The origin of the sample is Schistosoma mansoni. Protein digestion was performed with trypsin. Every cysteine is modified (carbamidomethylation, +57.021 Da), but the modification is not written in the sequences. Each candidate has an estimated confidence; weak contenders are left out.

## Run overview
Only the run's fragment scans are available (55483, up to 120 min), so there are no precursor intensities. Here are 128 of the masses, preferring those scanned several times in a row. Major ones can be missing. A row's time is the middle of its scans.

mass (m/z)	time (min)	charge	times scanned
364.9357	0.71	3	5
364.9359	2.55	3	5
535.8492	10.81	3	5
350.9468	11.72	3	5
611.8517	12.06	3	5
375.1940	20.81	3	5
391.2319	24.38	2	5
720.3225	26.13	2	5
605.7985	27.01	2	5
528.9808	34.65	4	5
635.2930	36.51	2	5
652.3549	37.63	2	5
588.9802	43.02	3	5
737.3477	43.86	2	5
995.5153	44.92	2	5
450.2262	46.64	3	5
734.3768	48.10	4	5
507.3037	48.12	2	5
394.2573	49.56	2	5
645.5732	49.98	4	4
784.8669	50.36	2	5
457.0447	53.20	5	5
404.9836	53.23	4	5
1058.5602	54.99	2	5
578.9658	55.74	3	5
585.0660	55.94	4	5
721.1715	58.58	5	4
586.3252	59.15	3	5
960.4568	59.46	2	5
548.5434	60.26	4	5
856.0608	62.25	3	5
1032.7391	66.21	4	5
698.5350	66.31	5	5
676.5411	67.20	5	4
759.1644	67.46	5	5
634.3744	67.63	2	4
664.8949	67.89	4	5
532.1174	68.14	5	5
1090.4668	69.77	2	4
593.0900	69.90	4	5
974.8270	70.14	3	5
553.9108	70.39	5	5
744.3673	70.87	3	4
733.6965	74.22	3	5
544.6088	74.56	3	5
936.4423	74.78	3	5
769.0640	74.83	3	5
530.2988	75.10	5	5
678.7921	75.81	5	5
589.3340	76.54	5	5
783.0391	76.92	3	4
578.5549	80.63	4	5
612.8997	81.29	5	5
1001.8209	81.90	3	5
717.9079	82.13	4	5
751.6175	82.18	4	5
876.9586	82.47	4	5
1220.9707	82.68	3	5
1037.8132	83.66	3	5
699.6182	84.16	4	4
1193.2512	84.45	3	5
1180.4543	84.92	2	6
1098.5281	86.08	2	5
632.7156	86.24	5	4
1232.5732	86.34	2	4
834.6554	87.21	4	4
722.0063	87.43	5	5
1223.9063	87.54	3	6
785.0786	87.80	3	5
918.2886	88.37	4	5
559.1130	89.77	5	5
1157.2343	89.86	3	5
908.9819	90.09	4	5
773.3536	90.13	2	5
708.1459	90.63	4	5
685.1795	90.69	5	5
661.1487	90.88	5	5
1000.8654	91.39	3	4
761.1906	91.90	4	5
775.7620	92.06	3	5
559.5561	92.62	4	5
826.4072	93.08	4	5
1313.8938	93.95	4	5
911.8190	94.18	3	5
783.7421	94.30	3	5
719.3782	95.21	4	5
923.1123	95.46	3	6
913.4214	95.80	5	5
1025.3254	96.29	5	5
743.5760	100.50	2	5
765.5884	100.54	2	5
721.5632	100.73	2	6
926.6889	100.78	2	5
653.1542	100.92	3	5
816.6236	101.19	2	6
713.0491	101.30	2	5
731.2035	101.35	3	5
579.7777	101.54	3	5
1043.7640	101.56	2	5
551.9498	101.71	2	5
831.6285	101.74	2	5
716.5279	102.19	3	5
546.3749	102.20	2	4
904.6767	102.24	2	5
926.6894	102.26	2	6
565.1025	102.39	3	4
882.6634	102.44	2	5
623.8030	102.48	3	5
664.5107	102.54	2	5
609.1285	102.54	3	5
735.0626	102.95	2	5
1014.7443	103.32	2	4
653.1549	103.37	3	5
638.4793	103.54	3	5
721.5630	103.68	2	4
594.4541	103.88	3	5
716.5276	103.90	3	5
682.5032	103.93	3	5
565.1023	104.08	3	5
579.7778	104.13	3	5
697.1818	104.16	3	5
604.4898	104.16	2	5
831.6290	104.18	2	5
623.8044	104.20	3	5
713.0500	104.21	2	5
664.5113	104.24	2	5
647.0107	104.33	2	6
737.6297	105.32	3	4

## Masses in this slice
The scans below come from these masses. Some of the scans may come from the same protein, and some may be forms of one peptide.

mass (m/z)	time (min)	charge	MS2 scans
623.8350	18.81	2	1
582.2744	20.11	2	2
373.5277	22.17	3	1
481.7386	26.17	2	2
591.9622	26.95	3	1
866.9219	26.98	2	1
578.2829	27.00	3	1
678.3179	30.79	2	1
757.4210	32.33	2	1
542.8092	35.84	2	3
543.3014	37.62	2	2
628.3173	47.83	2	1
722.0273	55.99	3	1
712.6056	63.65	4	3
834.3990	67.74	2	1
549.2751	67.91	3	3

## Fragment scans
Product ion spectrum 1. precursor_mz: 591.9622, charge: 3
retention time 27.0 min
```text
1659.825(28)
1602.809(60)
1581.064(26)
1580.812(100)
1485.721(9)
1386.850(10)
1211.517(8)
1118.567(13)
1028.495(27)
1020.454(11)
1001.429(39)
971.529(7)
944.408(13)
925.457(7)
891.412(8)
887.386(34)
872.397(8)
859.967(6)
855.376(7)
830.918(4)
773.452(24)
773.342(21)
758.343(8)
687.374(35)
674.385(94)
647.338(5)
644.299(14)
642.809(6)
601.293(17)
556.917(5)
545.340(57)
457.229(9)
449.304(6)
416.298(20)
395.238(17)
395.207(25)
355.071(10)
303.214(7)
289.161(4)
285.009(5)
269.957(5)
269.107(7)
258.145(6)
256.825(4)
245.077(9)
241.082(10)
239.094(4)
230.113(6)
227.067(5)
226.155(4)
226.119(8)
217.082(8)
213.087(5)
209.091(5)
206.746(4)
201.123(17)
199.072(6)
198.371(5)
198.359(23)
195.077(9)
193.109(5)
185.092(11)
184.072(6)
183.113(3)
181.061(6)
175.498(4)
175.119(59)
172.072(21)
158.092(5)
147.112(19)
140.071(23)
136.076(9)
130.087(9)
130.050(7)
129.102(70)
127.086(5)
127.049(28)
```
Putative IDs:
  GGGGGDVRSEEVEELKR - very strong
Fragment matches:
- y1-NH3, 158.092
- b3, 172.072
- y1, 175.119
- y2, 303.214
- y3, 416.298
- y4, 545.340
- y5, 674.385
- y11 2+, 687.374
- y6, 773.452
- b11, 1001.429
- y9, 1118.567
- y14, 1602.809
- y15, 1659.825

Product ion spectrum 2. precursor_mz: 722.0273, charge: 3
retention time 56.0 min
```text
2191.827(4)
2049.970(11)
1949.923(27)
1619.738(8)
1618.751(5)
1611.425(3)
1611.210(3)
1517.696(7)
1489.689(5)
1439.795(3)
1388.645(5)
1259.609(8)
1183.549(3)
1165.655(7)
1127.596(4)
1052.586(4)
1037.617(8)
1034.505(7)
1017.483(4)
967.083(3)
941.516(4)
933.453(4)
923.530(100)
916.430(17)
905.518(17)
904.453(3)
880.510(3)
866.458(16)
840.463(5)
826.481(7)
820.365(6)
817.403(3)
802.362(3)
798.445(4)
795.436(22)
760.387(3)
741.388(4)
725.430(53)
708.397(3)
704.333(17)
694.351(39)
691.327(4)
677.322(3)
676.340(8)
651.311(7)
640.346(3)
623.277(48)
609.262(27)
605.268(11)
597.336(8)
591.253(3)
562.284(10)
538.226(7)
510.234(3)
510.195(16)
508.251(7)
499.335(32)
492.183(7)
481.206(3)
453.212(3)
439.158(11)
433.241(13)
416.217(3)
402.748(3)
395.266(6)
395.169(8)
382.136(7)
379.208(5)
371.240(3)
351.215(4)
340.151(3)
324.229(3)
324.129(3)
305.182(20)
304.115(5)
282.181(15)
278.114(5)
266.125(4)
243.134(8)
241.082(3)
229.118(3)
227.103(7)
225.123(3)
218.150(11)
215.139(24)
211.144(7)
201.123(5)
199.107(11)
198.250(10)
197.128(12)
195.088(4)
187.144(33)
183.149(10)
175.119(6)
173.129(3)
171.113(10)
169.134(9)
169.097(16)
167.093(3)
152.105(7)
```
Putative IDs:
  LTSDLDSLRETLEEEQSAK - very strong
Fragment matches:
- a2, 187.144
- b2-H2O, 197.128
- y2-NH3, 201.123
- b2, 215.139
- y2, 218.150
- internal TSD, 304.115
- y3, 305.182
- y4-NH3, 416.217
- y4, 433.241
- y5, 562.284
- y6, 691.327
- y13 2+, 760.387
- y7-H2O, 802.362
- y7, 820.365
- y8-NH3, 916.430
- y8, 933.453
- y9-NH3, 1017.483
- y9, 1034.505
- y17, 1949.923

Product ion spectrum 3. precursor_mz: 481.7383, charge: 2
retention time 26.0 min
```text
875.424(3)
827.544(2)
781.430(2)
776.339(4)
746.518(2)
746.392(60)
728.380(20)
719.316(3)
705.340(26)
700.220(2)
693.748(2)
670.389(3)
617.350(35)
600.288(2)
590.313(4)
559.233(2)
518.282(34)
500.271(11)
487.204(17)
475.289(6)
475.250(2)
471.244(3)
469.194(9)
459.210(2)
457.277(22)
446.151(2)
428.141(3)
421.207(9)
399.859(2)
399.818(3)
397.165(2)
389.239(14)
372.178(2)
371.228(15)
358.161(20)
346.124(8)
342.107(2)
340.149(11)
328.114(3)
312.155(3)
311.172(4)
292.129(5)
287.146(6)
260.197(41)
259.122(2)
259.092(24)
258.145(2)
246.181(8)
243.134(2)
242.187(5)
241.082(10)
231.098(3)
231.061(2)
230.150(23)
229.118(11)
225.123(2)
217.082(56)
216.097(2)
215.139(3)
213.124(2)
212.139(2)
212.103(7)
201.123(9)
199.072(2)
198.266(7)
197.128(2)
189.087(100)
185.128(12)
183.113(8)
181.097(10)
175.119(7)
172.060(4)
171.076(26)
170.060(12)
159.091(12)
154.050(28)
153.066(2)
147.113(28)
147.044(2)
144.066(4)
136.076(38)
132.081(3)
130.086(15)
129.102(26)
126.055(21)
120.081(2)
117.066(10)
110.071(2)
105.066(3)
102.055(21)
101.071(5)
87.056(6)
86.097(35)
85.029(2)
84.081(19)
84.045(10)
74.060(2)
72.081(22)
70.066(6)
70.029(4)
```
Putative IDs:
  SEEVEELK - very strong
Fragment matches:
- immonium V, 72.081
- immonium E-H2O, 84.045
- immonium K-NH3, 84.081
- immonium L/I, 86.097
- immonium E, 102.055
- y1-H2O, 129.102
- y1-NH3, 130.086
- y1, 147.113
- a2, 189.087
- b2-H2O, 199.072
- internal EV-CO, 201.123
- internal EL-CO, 215.139
- b2, 217.082
- internal EL-H2O, 225.123
- internal EV, 229.118
- internal EE-CO, 231.098
- internal EE-H2O, 241.082
- y2-H2O, 242.187
- internal EL, 243.134
- internal EE, 259.092
- y2, 260.197
- b3-H2O, 328.114
- internal EEV-H2O, 340.149
- b3, 346.124
- internal EEV, 358.161
- y3-H2O, 371.228
- internal EEL, 372.178
- y3, 389.239
- internal VEEL, 471.244
- internal EEVE, 487.204
- y4-H2O, 500.271
- y4, 518.282
- y5, 617.350
- y6-H2O, 728.380
- y6, 746.392

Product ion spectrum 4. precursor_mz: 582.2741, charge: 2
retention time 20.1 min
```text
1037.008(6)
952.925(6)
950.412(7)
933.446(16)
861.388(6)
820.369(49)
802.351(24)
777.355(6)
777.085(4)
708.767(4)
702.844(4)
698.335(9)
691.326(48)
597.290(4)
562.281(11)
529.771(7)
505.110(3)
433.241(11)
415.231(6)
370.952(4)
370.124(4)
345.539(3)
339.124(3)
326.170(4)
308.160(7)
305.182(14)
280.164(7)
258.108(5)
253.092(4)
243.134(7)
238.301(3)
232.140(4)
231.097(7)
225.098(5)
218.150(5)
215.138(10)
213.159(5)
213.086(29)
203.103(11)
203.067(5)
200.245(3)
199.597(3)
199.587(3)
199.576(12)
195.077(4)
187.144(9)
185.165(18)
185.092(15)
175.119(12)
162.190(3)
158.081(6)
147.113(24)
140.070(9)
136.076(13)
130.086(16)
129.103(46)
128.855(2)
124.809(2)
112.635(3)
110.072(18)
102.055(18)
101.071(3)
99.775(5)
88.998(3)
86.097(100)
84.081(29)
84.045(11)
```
Against scan 2, this peptide measures about 1000.53 Da lighter. The peaks in common include that scan's y2, y3, y4, y5, y6, y7 and y8.
Putative IDs:
  ETLEEEQSAK - very strong
Fragment matches:
- immonium E-H2O, 84.045
- immonium K-NH3, 84.081
- immonium L/I, 86.097
- immonium Q, 101.071
- a1, 102.055
- y1-H2O, 129.103
- y1-NH3, 130.086
- y1, 147.113
- internal TL-CO, 187.144
- a2, 203.103
- b2-H2O, 213.086
- internal TL, 215.138
- y2, 218.150
- b2, 231.097
- internal LE, 243.134
- internal EQ, 258.108
- y3, 305.182
- b3-H2O, 326.170
- y4-H2O, 415.231
- y4, 433.241
- y5, 562.281
- y6, 691.326
- y7-H2O, 802.351
- y7, 820.369
- y8, 933.446

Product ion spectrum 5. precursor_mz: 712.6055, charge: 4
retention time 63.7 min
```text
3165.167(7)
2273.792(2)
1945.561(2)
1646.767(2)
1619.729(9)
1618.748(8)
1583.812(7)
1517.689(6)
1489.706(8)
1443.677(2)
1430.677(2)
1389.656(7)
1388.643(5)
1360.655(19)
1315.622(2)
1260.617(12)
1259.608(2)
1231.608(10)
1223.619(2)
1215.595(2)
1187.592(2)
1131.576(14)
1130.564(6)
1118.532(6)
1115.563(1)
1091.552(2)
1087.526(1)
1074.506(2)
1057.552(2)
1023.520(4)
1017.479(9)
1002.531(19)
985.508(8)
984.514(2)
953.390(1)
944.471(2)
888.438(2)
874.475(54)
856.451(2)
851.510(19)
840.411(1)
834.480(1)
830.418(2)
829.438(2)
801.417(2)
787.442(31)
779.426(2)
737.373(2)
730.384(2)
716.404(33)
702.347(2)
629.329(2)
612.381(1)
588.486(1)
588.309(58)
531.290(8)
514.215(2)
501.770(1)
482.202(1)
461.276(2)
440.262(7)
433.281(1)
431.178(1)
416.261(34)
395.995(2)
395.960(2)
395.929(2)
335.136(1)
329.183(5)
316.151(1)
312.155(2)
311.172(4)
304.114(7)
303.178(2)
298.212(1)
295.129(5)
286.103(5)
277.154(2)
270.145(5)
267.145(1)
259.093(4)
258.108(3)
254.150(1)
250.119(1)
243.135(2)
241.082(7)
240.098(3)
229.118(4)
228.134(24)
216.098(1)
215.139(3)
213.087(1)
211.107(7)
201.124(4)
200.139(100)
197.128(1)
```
Putative IDs:
  NLTSDLDSLRETLEEEQSAKGDLQR - very strong
Fragment matches:
- internal LT-H2O, 197.128
- a2, 200.139
- internal SL, 201.124
- b2-NH3, 211.107
- internal LT, 215.139
- internal QS, 216.098
- b2, 228.134
- internal DL, 229.118
- internal EQ-H2O, 240.098
- internal EE-H2O, 241.082
- internal LE, 243.135
- internal EQ, 258.108
- internal EE, 259.093
- internal TSD-H2O, 286.103
- y2, 303.178
- internal TSD, 304.114
- b3-H2O, 311.172
- b3-NH3, 312.155
- internal SDL, 316.151
- b3, 329.183
- y3, 416.261
- internal SDLD, 431.178
- y9 2+, 501.770
- b5-NH3, 514.215
- y4, 531.290
- y5, 588.309
- y6, 716.404
- y7, 787.442
- y22 3+, 840.411
- y8, 874.475
- y9-H2O, 984.514
- y9-NH3, 985.508
- y9, 1002.531
- b10, 1115.563
- y10, 1131.576
- y11, 1260.617
- y12, 1389.656

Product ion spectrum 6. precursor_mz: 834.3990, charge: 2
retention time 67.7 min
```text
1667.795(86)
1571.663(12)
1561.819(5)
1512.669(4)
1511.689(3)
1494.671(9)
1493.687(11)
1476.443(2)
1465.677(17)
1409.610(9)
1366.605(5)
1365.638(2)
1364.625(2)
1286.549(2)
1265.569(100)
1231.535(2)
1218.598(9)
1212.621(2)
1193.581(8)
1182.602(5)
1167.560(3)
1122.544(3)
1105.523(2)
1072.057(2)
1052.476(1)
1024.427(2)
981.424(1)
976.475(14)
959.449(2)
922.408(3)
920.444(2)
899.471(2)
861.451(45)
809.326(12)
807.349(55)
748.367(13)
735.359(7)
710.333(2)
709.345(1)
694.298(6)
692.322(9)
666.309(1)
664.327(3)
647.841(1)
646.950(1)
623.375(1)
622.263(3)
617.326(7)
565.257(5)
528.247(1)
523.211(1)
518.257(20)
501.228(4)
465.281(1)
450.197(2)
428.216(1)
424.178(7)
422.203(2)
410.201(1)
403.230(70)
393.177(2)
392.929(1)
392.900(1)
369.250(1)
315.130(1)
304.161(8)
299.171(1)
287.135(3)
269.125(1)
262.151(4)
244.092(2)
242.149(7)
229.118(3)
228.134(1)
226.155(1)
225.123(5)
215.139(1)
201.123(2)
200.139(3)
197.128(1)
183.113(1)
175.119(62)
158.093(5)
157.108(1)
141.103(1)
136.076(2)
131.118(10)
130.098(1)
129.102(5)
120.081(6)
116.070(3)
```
Putative IDs:
  LQGELEDLMVDVER, carrying a sodium ion in place of a proton (+21.982 Da) at an undetermined site - strong
Fragment matches:
- y1-H2O, 157.108
- y1-NH3, 158.093
- y1, 175.119
- internal DL-CO, 201.123
- b2-NH3, 225.123
- internal DL, 229.118
- b2, 242.149
- y2-NH3, 287.135
- b3, 299.171
- y2, 304.161
- y3, 403.230
- a4, 422.203
- b4, 450.197
- y4-NH3, 501.228
- y4, 518.257
- y5, 617.326
- a6, 664.327
- b6, 692.322
- y6, 748.367
- b7, 807.349
- y7, 861.451
- y8-NH3, 959.449
- y8, 976.475
- y9, 1105.523
- y10, 1218.598
- b11, 1265.569
- b12, 1364.625
- b12 13C, 1365.638
- y12-NH3, 1409.610
- a13, 1465.677
- b13, 1493.687
- p, 1667.795

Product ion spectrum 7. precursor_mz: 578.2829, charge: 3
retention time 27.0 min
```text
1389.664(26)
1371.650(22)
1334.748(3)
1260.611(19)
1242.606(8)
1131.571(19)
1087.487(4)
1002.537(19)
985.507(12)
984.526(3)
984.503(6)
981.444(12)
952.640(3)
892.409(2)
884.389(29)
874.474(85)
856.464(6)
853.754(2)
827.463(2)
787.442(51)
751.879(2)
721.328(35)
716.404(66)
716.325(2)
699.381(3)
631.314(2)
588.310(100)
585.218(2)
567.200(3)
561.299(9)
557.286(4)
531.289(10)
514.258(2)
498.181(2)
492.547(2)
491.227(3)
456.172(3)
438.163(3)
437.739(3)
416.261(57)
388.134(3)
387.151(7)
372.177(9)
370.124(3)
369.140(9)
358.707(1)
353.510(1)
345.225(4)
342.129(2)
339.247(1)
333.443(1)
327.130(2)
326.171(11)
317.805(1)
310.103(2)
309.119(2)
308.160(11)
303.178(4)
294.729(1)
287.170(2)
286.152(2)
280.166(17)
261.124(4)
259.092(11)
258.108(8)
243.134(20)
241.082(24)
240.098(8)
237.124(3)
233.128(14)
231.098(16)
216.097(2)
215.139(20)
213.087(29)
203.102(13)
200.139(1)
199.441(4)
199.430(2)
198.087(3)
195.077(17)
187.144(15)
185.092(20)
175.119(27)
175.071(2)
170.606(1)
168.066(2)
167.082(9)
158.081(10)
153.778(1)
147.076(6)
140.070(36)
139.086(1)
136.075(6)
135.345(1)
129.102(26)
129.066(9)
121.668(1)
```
Against scan 4, this peptide measures about 569.29 Da heavier. Recurring here: scan 4's b2. Shifted by that mass: that scan's y1 to 716.404 (y6 here), y2 to 787.442 (y7 here), y3 to 874.474 (y8 here), y4 to 1002.537 (y9 here), y5 to 1131.571 (y10 here).
Putative IDs:
  ETLEEEQSAKGDLQR - very strong
Fragment matches:
- y1, 175.119
- internal TL-CO, 187.144
- internal QS-H2O, 198.087
- internal AK, 200.139
- a2, 203.102
- b2-H2O, 213.087
- internal TL, 215.139
- internal QS, 216.097
- b2, 231.098
- internal EQ-H2O, 240.098
- internal EE-H2O, 241.082
- internal LE, 243.134
- internal EQ, 258.108
- internal EE, 259.092
- y2-NH3, 286.152
- internal SAK, 287.170
- y2, 303.178
- b3-H2O, 326.171
- y6 2+, 358.707
- internal EEQ-H2O, 369.140
- internal EEE-H2O, 370.124
- internal LEE, 372.177
- internal EEQ, 387.151
- internal EEE, 388.134
- y3, 416.261
- y8 2+, 437.739
- y4-NH3, 514.258
- y4, 531.289
- y10-H2O 2+, 557.286
- y5, 588.310
- y6-NH3, 699.381
- y6, 716.404
- y13 2+, 751.879
- y7, 787.442
- y8-H2O, 856.464
- y8, 874.474
- y9-H2O, 984.526
- y9-NH3, 985.507
- y9, 1002.537
- y10, 1131.571
- y11-H2O, 1242.606
- y11, 1260.611
- y12-H2O, 1371.650
- y12, 1389.664
Another precursor seems to contribute: SSPYCTDVAR/2 at m/z 578.26, with b2 175.071, y3 345.225, y5 561.299, y6 721.328, y7 884.389, y8 981.444

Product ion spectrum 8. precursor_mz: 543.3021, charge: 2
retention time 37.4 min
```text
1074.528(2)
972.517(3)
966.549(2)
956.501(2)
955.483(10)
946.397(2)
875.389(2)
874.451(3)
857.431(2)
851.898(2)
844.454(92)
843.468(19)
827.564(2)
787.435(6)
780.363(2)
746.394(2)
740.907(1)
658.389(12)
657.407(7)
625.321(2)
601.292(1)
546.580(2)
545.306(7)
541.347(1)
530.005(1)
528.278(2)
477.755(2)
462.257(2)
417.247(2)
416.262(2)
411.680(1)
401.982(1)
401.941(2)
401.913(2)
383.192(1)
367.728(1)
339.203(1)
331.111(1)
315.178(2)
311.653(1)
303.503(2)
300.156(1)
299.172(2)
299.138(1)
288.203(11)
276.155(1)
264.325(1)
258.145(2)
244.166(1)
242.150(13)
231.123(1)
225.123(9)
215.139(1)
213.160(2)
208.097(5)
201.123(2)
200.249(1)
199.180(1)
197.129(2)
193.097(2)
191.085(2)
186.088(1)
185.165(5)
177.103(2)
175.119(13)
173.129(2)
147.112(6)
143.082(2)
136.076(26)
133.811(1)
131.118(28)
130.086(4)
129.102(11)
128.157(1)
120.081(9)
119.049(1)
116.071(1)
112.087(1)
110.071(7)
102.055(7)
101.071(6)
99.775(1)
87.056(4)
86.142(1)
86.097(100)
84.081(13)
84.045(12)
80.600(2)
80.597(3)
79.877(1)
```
Putative IDs:
  LQGELQQ(deam)LR - moderate
  LQGELQ(deam)QLR - very weak
These differ only in where the modification sits.
Fragment matches (top candidate):
- immonium E-H2O, 84.045
- immonium L/I, 86.097
- immonium Q, 101.071
- immonium E, 102.055
- immonium R-NH3, 112.087
- y1, 175.119
- internal QG, 186.088
- b2-NH3, 225.123
- b2, 242.150
- y2, 288.203
- b3, 299.172
- internal GEL, 300.156
- y3, 417.247
- y8-H2O 2+, 477.755
- y4-NH3, 528.278
- y4, 545.306
- y5, 658.389
- y6, 787.435
- y7, 844.454
- y8-NH3, 955.483
- y8, 972.517

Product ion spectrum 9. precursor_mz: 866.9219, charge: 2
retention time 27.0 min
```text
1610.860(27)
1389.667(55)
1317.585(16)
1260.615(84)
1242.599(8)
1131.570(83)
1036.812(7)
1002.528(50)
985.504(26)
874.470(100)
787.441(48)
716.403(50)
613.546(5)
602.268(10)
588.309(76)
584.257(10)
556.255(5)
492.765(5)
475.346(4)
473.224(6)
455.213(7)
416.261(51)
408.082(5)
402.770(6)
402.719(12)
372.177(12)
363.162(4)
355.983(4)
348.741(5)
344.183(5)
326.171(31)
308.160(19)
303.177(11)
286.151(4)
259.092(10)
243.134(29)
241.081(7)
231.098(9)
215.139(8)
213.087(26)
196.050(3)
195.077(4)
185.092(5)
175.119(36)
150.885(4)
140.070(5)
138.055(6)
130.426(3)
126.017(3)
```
Same neutral mass as scan 7, at another charge and at about the same time. The peaks in common include scan 7's y5, y6, y7, y8, y9, y10, y11 and y12.
Putative IDs:
  ETLEEEQSAKGDLQR - very strong
Fragment matches:
- y1, 175.119
- b2-H2O, 213.087
- internal TL, 215.139
- b2, 231.098
- internal EE-H2O, 241.081
- internal LE, 243.134
- internal EE, 259.092
- y2-NH3, 286.151
- y2, 303.177
- b3-H2O, 326.171
- b3, 344.183
- internal LEE, 372.177
- y3, 416.261
- b4-H2O, 455.213
- b4, 473.224
- y9-H2O 2+, 492.765
- b5-H2O, 584.257
- y5, 588.309
- b5, 602.268
- y6, 716.403
- y7, 787.441
- y8, 874.470
- y9-NH3, 985.504
- y9, 1002.528
- y10, 1131.570
- y11-H2O, 1242.599
- y11, 1260.615
- b12, 1317.585
- y12, 1389.667

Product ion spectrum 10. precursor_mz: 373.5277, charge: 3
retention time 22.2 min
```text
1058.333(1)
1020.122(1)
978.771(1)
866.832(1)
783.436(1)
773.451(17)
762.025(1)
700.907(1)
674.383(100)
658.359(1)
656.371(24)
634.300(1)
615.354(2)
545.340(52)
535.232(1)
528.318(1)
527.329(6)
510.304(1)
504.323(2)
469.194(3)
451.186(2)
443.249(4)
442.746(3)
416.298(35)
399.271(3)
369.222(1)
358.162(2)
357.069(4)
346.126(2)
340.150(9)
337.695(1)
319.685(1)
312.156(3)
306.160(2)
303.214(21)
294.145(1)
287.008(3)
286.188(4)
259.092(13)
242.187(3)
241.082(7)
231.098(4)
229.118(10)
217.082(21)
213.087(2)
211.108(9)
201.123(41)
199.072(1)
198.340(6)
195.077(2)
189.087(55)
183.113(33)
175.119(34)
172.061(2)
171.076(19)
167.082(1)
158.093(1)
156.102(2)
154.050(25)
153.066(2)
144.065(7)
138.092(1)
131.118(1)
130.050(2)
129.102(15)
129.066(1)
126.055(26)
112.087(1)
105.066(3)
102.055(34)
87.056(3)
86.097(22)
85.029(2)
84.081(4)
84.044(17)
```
Compared with scan 3, this peptide measures about 156.10 Da heavier. Recurring here: scan 3's b2 and b3. Moved by the same mass: scan 3's y1 to 303.214 (y2 here), y2 to 416.298 (y3 here), y3 to 545.340 (y4 here), y4 to 674.383 (y5 here), y5 to 773.451 (y6 here).
Putative IDs:
  SEEVEELKR - very strong
Fragment matches:
- immonium E-H2O, 84.044
- immonium K-NH3, 84.081
- immonium L/I, 86.097
- immonium E, 102.055
- immonium R-NH3, 112.087
- y1-NH3, 158.093
- y1, 175.119
- a2, 189.087
- b2-H2O, 199.072
- internal EV-CO, 201.123
- internal EV-H2O, 211.108
- b2, 217.082
- internal EV, 229.118
- internal EE-CO, 231.098
- internal EE-H2O, 241.082
- internal LK, 242.187
- internal EE, 259.092
- y2-NH3, 286.188
- y2, 303.214
- y5 2+, 337.695
- internal EEV-H2O, 340.150
- b3, 346.126
- internal EEV, 358.162
- y3-NH3, 399.271
- y3, 416.298
- y7-H2O 2+, 442.746
- y4-H2O, 527.329
- y4-NH3, 528.318
- y4, 545.340
- y5-H2O, 656.371
- y5, 674.383
- y6, 773.451

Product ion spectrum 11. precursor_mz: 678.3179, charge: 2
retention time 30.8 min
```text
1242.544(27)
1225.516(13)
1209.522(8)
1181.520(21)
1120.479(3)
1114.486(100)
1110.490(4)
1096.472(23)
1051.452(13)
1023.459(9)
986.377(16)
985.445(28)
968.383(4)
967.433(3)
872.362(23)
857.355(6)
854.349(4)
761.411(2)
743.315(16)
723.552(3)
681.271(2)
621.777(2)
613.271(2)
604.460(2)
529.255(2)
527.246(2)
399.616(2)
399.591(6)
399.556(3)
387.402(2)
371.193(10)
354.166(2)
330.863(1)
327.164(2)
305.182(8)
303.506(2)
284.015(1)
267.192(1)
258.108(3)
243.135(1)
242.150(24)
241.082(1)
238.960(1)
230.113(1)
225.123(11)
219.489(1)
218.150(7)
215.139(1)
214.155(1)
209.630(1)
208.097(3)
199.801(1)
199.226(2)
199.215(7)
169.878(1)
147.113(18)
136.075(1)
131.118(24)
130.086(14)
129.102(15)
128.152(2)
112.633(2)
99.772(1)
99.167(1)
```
Putative IDs:
  IQELESEAESAK with a sodium ion in place of a proton (+21.982 Da) (unlocalised) - strong
Fragment matches:
- y1-H2O, 129.102
- y1-NH3, 130.086
- y1, 147.113
- a2, 214.155
- internal EL-CO, 215.139
- y2, 218.150
- b2-NH3, 225.123
- internal QE-CO, 230.113
- b2, 242.150
- internal EL, 243.135
- internal QE, 258.108
- y3, 305.182
- b3-NH3, 354.166
- b3, 371.193
- y5, 527.246
- y11-NH3 2+, 613.271
- y11 2+, 621.777
- y7, 743.315
- y8-H2O, 854.349
- y8, 872.362
- y9-H2O, 967.433
- y9, 985.445
- a9, 1023.459
- b9, 1051.452
- y10-H2O, 1096.472
- y10, 1114.486
- b10-H2O, 1120.479
- b11, 1209.522
- y11-NH3, 1225.516
- y11, 1242.544

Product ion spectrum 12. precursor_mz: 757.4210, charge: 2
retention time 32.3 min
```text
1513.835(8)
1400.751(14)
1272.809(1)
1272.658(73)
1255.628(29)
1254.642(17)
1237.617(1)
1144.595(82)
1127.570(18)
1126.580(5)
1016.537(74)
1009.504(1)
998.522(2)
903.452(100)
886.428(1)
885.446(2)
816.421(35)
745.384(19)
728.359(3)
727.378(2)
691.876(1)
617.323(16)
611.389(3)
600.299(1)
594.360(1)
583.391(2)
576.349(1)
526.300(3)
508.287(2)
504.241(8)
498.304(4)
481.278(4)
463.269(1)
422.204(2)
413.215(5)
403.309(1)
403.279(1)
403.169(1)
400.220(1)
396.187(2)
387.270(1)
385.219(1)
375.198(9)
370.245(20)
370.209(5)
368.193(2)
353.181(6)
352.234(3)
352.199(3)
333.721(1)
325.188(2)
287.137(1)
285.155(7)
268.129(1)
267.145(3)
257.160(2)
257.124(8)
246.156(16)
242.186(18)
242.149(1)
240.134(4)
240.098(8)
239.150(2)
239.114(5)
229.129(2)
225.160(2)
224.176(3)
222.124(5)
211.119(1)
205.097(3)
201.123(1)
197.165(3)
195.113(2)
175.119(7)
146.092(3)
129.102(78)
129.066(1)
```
Putative IDs:
  IKQQLSAQLEEAR - very strong
Fragment matches:
- y1, 175.119
- internal LS, 201.123
- b2-H2O, 224.176
- b2-NH3, 225.160
- y2-NH3, 229.129
- internal QL, 242.149
- b2, 242.186
- y2, 246.156
- internal QQ, 257.124
- internal KQ, 257.160
- internal SAQ, 287.137
- b3-H2O, 352.234
- internal QQL, 370.209
- b3, 370.245
- y3, 375.198
- internal KQQ, 385.219
- internal QLSA, 400.220
- b4-NH3, 481.278
- b4, 498.304
- y4, 504.241
- a5, 583.391
- b5-NH3, 594.360
- y5-NH3, 600.299
- b5, 611.389
- y5, 617.323
- y12-H2O 2+, 691.876
- y6-H2O, 727.378
- y6-NH3, 728.359
- y6, 745.384
- y7, 816.421
- y8-H2O, 885.446
- y8-NH3, 886.428
- y8, 903.452
- y9-H2O, 998.522
- y9, 1016.537
- y10-H2O, 1126.580
- y10-NH3, 1127.570
- y10, 1144.595
- y11-H2O, 1254.642
- y11-NH3, 1255.628
- y11, 1272.658
- y12, 1400.751
- p, 1513.835

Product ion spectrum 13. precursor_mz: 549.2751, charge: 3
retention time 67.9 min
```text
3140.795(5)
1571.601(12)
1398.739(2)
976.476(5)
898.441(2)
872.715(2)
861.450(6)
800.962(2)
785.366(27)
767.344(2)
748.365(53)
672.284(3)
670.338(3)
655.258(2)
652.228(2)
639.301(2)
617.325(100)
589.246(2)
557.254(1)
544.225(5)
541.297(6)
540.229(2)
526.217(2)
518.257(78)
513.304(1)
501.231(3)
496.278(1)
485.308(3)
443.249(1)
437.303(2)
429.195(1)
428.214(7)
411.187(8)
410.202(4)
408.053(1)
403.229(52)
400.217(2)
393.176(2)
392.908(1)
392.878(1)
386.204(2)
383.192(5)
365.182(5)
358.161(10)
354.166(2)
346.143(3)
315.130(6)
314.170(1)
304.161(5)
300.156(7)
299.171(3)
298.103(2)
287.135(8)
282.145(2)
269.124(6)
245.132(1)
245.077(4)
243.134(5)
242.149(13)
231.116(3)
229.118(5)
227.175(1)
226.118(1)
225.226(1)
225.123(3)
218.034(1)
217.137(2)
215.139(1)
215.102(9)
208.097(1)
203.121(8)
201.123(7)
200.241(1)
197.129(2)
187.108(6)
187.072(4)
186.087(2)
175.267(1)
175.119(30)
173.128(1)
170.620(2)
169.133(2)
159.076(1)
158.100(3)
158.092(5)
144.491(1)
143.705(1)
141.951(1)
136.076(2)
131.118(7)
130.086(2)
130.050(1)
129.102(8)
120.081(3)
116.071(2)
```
Against scan 6, the neutral mass is about 21.98 Da lighter. Recurring here: scan 6's y1, y2, y3, y4, y5, y6, y7 and y8. Moved by the same mass: that scan's b4 to 428.214, b6 to 670.338, b7 to 785.366.
Putative IDs:
  LQGELEDLMVDVER - very strong
Fragment matches:
- y1-NH3, 158.092
- internal GE-CO, 159.076
- y1, 175.119
- internal QG, 186.087
- internal GE, 187.072
- internal VD-CO, 187.108
- internal DL-CO, 201.123
- internal MV-CO, 203.121
- internal VD, 215.102
- internal EL-CO, 215.139
- internal LM-CO, 217.137
- b2-NH3, 225.123
- internal DL, 229.118
- internal MV, 231.116
- b2, 242.149
- internal EL, 243.134
- internal ED, 245.077
- internal LM, 245.132
- b3-NH3, 282.145
- y2-NH3, 287.135
- b3, 299.171
- internal GEL, 300.156
- y2, 304.161
- internal VDV, 314.170
- internal QGE, 315.130
- internal MVD, 346.143
- internal LED, 358.161
- y3-NH3, 386.204
- a4, 400.217
- y3, 403.229
- b4-H2O, 410.202
- b4-NH3, 411.187
- b4, 428.214
- internal GELE, 429.195
- y4-NH3, 501.231
- a5, 513.304
- y4, 518.257
- b5, 541.297
- y5, 617.325
- b6, 670.338
- y6, 748.365
- b7, 785.366
- y7, 861.450
- y8, 976.476

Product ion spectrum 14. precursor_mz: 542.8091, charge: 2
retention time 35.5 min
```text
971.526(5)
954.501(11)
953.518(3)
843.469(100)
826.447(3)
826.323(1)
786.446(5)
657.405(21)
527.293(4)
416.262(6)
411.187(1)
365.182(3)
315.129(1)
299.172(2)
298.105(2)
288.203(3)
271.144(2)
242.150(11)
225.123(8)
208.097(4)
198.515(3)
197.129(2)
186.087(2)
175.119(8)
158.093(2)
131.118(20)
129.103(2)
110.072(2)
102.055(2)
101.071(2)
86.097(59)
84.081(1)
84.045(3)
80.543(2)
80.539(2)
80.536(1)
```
Putative IDs:
  LQGELQQLR - very strong
Fragment matches:
- immonium E-H2O, 84.045
- immonium L/I, 86.097
- immonium Q, 101.071
- immonium E, 102.055
- y1-NH3, 158.093
- y1, 175.119
- internal QG, 186.087
- b2-NH3, 225.123
- b2, 242.150
- y2, 288.203
- b3, 299.172
- internal QGE, 315.129
- b4-NH3, 411.187
- y3, 416.262
- y4-NH3, 527.293
- y5, 657.405
- y6, 786.446
- y7-NH3, 826.447
- y7, 843.469
- y8-H2O, 953.518
- y8-NH3, 954.501
- y8, 971.526

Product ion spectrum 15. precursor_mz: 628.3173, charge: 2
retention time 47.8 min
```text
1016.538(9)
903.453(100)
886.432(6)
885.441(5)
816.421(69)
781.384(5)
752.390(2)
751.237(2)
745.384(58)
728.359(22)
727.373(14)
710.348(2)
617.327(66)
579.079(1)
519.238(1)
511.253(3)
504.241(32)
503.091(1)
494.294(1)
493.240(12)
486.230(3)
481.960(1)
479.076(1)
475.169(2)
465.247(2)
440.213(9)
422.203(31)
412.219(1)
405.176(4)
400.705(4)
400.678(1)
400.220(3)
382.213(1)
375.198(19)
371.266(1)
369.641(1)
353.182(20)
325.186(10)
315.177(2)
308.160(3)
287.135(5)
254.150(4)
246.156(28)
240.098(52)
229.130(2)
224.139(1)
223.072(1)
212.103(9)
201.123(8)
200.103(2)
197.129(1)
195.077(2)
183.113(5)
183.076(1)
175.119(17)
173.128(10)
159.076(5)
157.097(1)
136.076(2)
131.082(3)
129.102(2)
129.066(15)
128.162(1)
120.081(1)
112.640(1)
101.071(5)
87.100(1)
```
Compared with scan 12, this peptide measures about 258.21 Da lighter. Recurring here: that scan's y2, y3, y4, y5, y6, y7, y8 and y9. Shifted by that mass: scan 12's b4 to 240.098 (b2 here), b5 to 353.182 (b3 here).
Putative IDs:
  (pyro)-QQLSAQLEEAR - very strong
Fragment matches:
- immonium Q, 101.071
- internal SA-CO, 131.082
- internal SA, 159.076
- internal LS-CO, 173.128
- y1, 175.119
- internal LS-H2O, 183.113
- internal AQ, 200.103
- internal LS, 201.123
- a2, 212.103
- b2-NH3, 223.072
- y2-NH3, 229.130
- b2, 240.098
- y2, 246.156
- internal SAQ, 287.135
- a3, 325.186
- b3, 353.182
- y3, 375.198
- internal QLSA, 400.220
- a4, 412.219
- b4-H2O, 422.203
- b4, 440.213
- y4-H2O, 486.230
- b5-H2O, 493.240
- y4, 504.241
- b5, 511.253
- y5, 617.327
- y6-H2O, 727.373
- y6-NH3, 728.359
- y6, 745.384
- b7, 752.390
- y7, 816.421
- y8-H2O, 885.441
- y8-NH3, 886.432
- y8, 903.453
- y9, 1016.538

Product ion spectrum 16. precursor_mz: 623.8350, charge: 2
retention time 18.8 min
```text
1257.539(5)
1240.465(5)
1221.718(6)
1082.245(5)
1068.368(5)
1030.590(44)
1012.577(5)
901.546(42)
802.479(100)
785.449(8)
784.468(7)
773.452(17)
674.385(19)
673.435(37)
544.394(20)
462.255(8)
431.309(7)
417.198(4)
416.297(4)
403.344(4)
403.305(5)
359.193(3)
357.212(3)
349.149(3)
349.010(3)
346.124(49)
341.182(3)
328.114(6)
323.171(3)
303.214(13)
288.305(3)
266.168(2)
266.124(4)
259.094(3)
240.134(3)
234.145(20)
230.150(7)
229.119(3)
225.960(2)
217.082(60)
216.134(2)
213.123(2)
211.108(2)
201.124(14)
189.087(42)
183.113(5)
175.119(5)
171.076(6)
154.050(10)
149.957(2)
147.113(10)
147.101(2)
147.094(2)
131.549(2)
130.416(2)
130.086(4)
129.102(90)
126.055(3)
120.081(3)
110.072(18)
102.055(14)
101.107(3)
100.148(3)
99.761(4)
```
Against scan 10, the neutral mass is about 128.09 Da heavier. Recurring here: scan 10's b2 and b3. Moved by the same mass: that scan's y1 to 303.214 (y2 here), y2 to 431.309 (y3 here), y3 to 544.394 (y4 here), y4 to 673.435 (y5 here), y5 to 802.479 (y6 here).
Putative IDs:
  SEEVEELKRK - very strong
Fragment matches:
- immonium K, 101.107
- immonium E, 102.055
- y1-H2O, 129.102
- y1-NH3, 130.086
- y1, 147.113
- a2, 189.087
- internal EV-CO, 201.124
- internal EV-H2O, 211.108
- b2, 217.082
- internal EV, 229.119
- internal EE, 259.094
- y2, 303.214
- b3-H2O, 328.114
- b3, 346.124
- y3, 431.309
- y4, 544.394
- y5, 673.435
- y6-H2O, 784.468
- y6-NH3, 785.449
- y6, 802.479
- y7, 901.546
- y8-H2O, 1012.577
- y8, 1030.590

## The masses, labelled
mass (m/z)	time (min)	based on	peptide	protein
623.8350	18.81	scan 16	SEEVEELKRK	Paramyosin (A0A3Q0KIP4)
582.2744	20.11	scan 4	ETLEEEQSAK	Paramyosin (A0A3Q0KIP4)
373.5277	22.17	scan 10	SEEVEELKR	Paramyosin (A0A3Q0KIP4)
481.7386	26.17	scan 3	SEEVEELK	Paramyosin (A0A3Q0KIP4)
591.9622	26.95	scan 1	GGGGGDVRSEEVEELKR	Paramyosin (A0A3Q0KIP4)
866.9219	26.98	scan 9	ETLEEEQSAKGDLQR	Paramyosin (A0A3Q0KIP4)
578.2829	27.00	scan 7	ETLEEEQSAKGDLQR	Paramyosin (A0A3Q0KIP4)
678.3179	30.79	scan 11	IQELESEAESAK and a sodium ion in place of a proton (+21.982 Da), position not fixed by the fragments	Paramyosin (A0A3Q0KIP4)
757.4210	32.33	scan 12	IKQQLSAQLEEAR	Paramyosin (A0A3Q0KIP4)
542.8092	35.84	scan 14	LQGELQQLR	Paramyosin (A0A3Q0KIP4)
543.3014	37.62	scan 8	LQGELQQ(deam)LR (site uncertain)	Paramyosin (A0A3Q0KIP4)
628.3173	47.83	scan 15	(pyro)-QQLSAQLEEAR	Paramyosin (A0A3Q0KIP4)
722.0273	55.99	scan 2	LTSDLDSLRETLEEEQSAK	Paramyosin (A0A3Q0KIP4)
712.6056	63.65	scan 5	NLTSDLDSLRETLEEEQSAKGDLQR	Paramyosin (A0A3Q0KIP4)
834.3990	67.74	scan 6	LQGELEDLMVDVER with a sodium ion in place of a proton (+21.982 Da); the site is not settled	Paramyosin (A0A3Q0KIP4)
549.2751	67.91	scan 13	LQGELEDLMVDVER	Paramyosin (A0A3Q0KIP4)

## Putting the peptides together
- Scans 1, 2, 3, 4, 5, 6, 7, 8, 9, 10, 11, 12, 13, 14, 15 and 16: 13 peptides of Paramyosin (A0A3Q0KIP4). These scans cover residues 1290-1302, 1321-1345, 1350-1358, 1361-1378, 1383-1394 and 1407-1420 of its 1946 residues.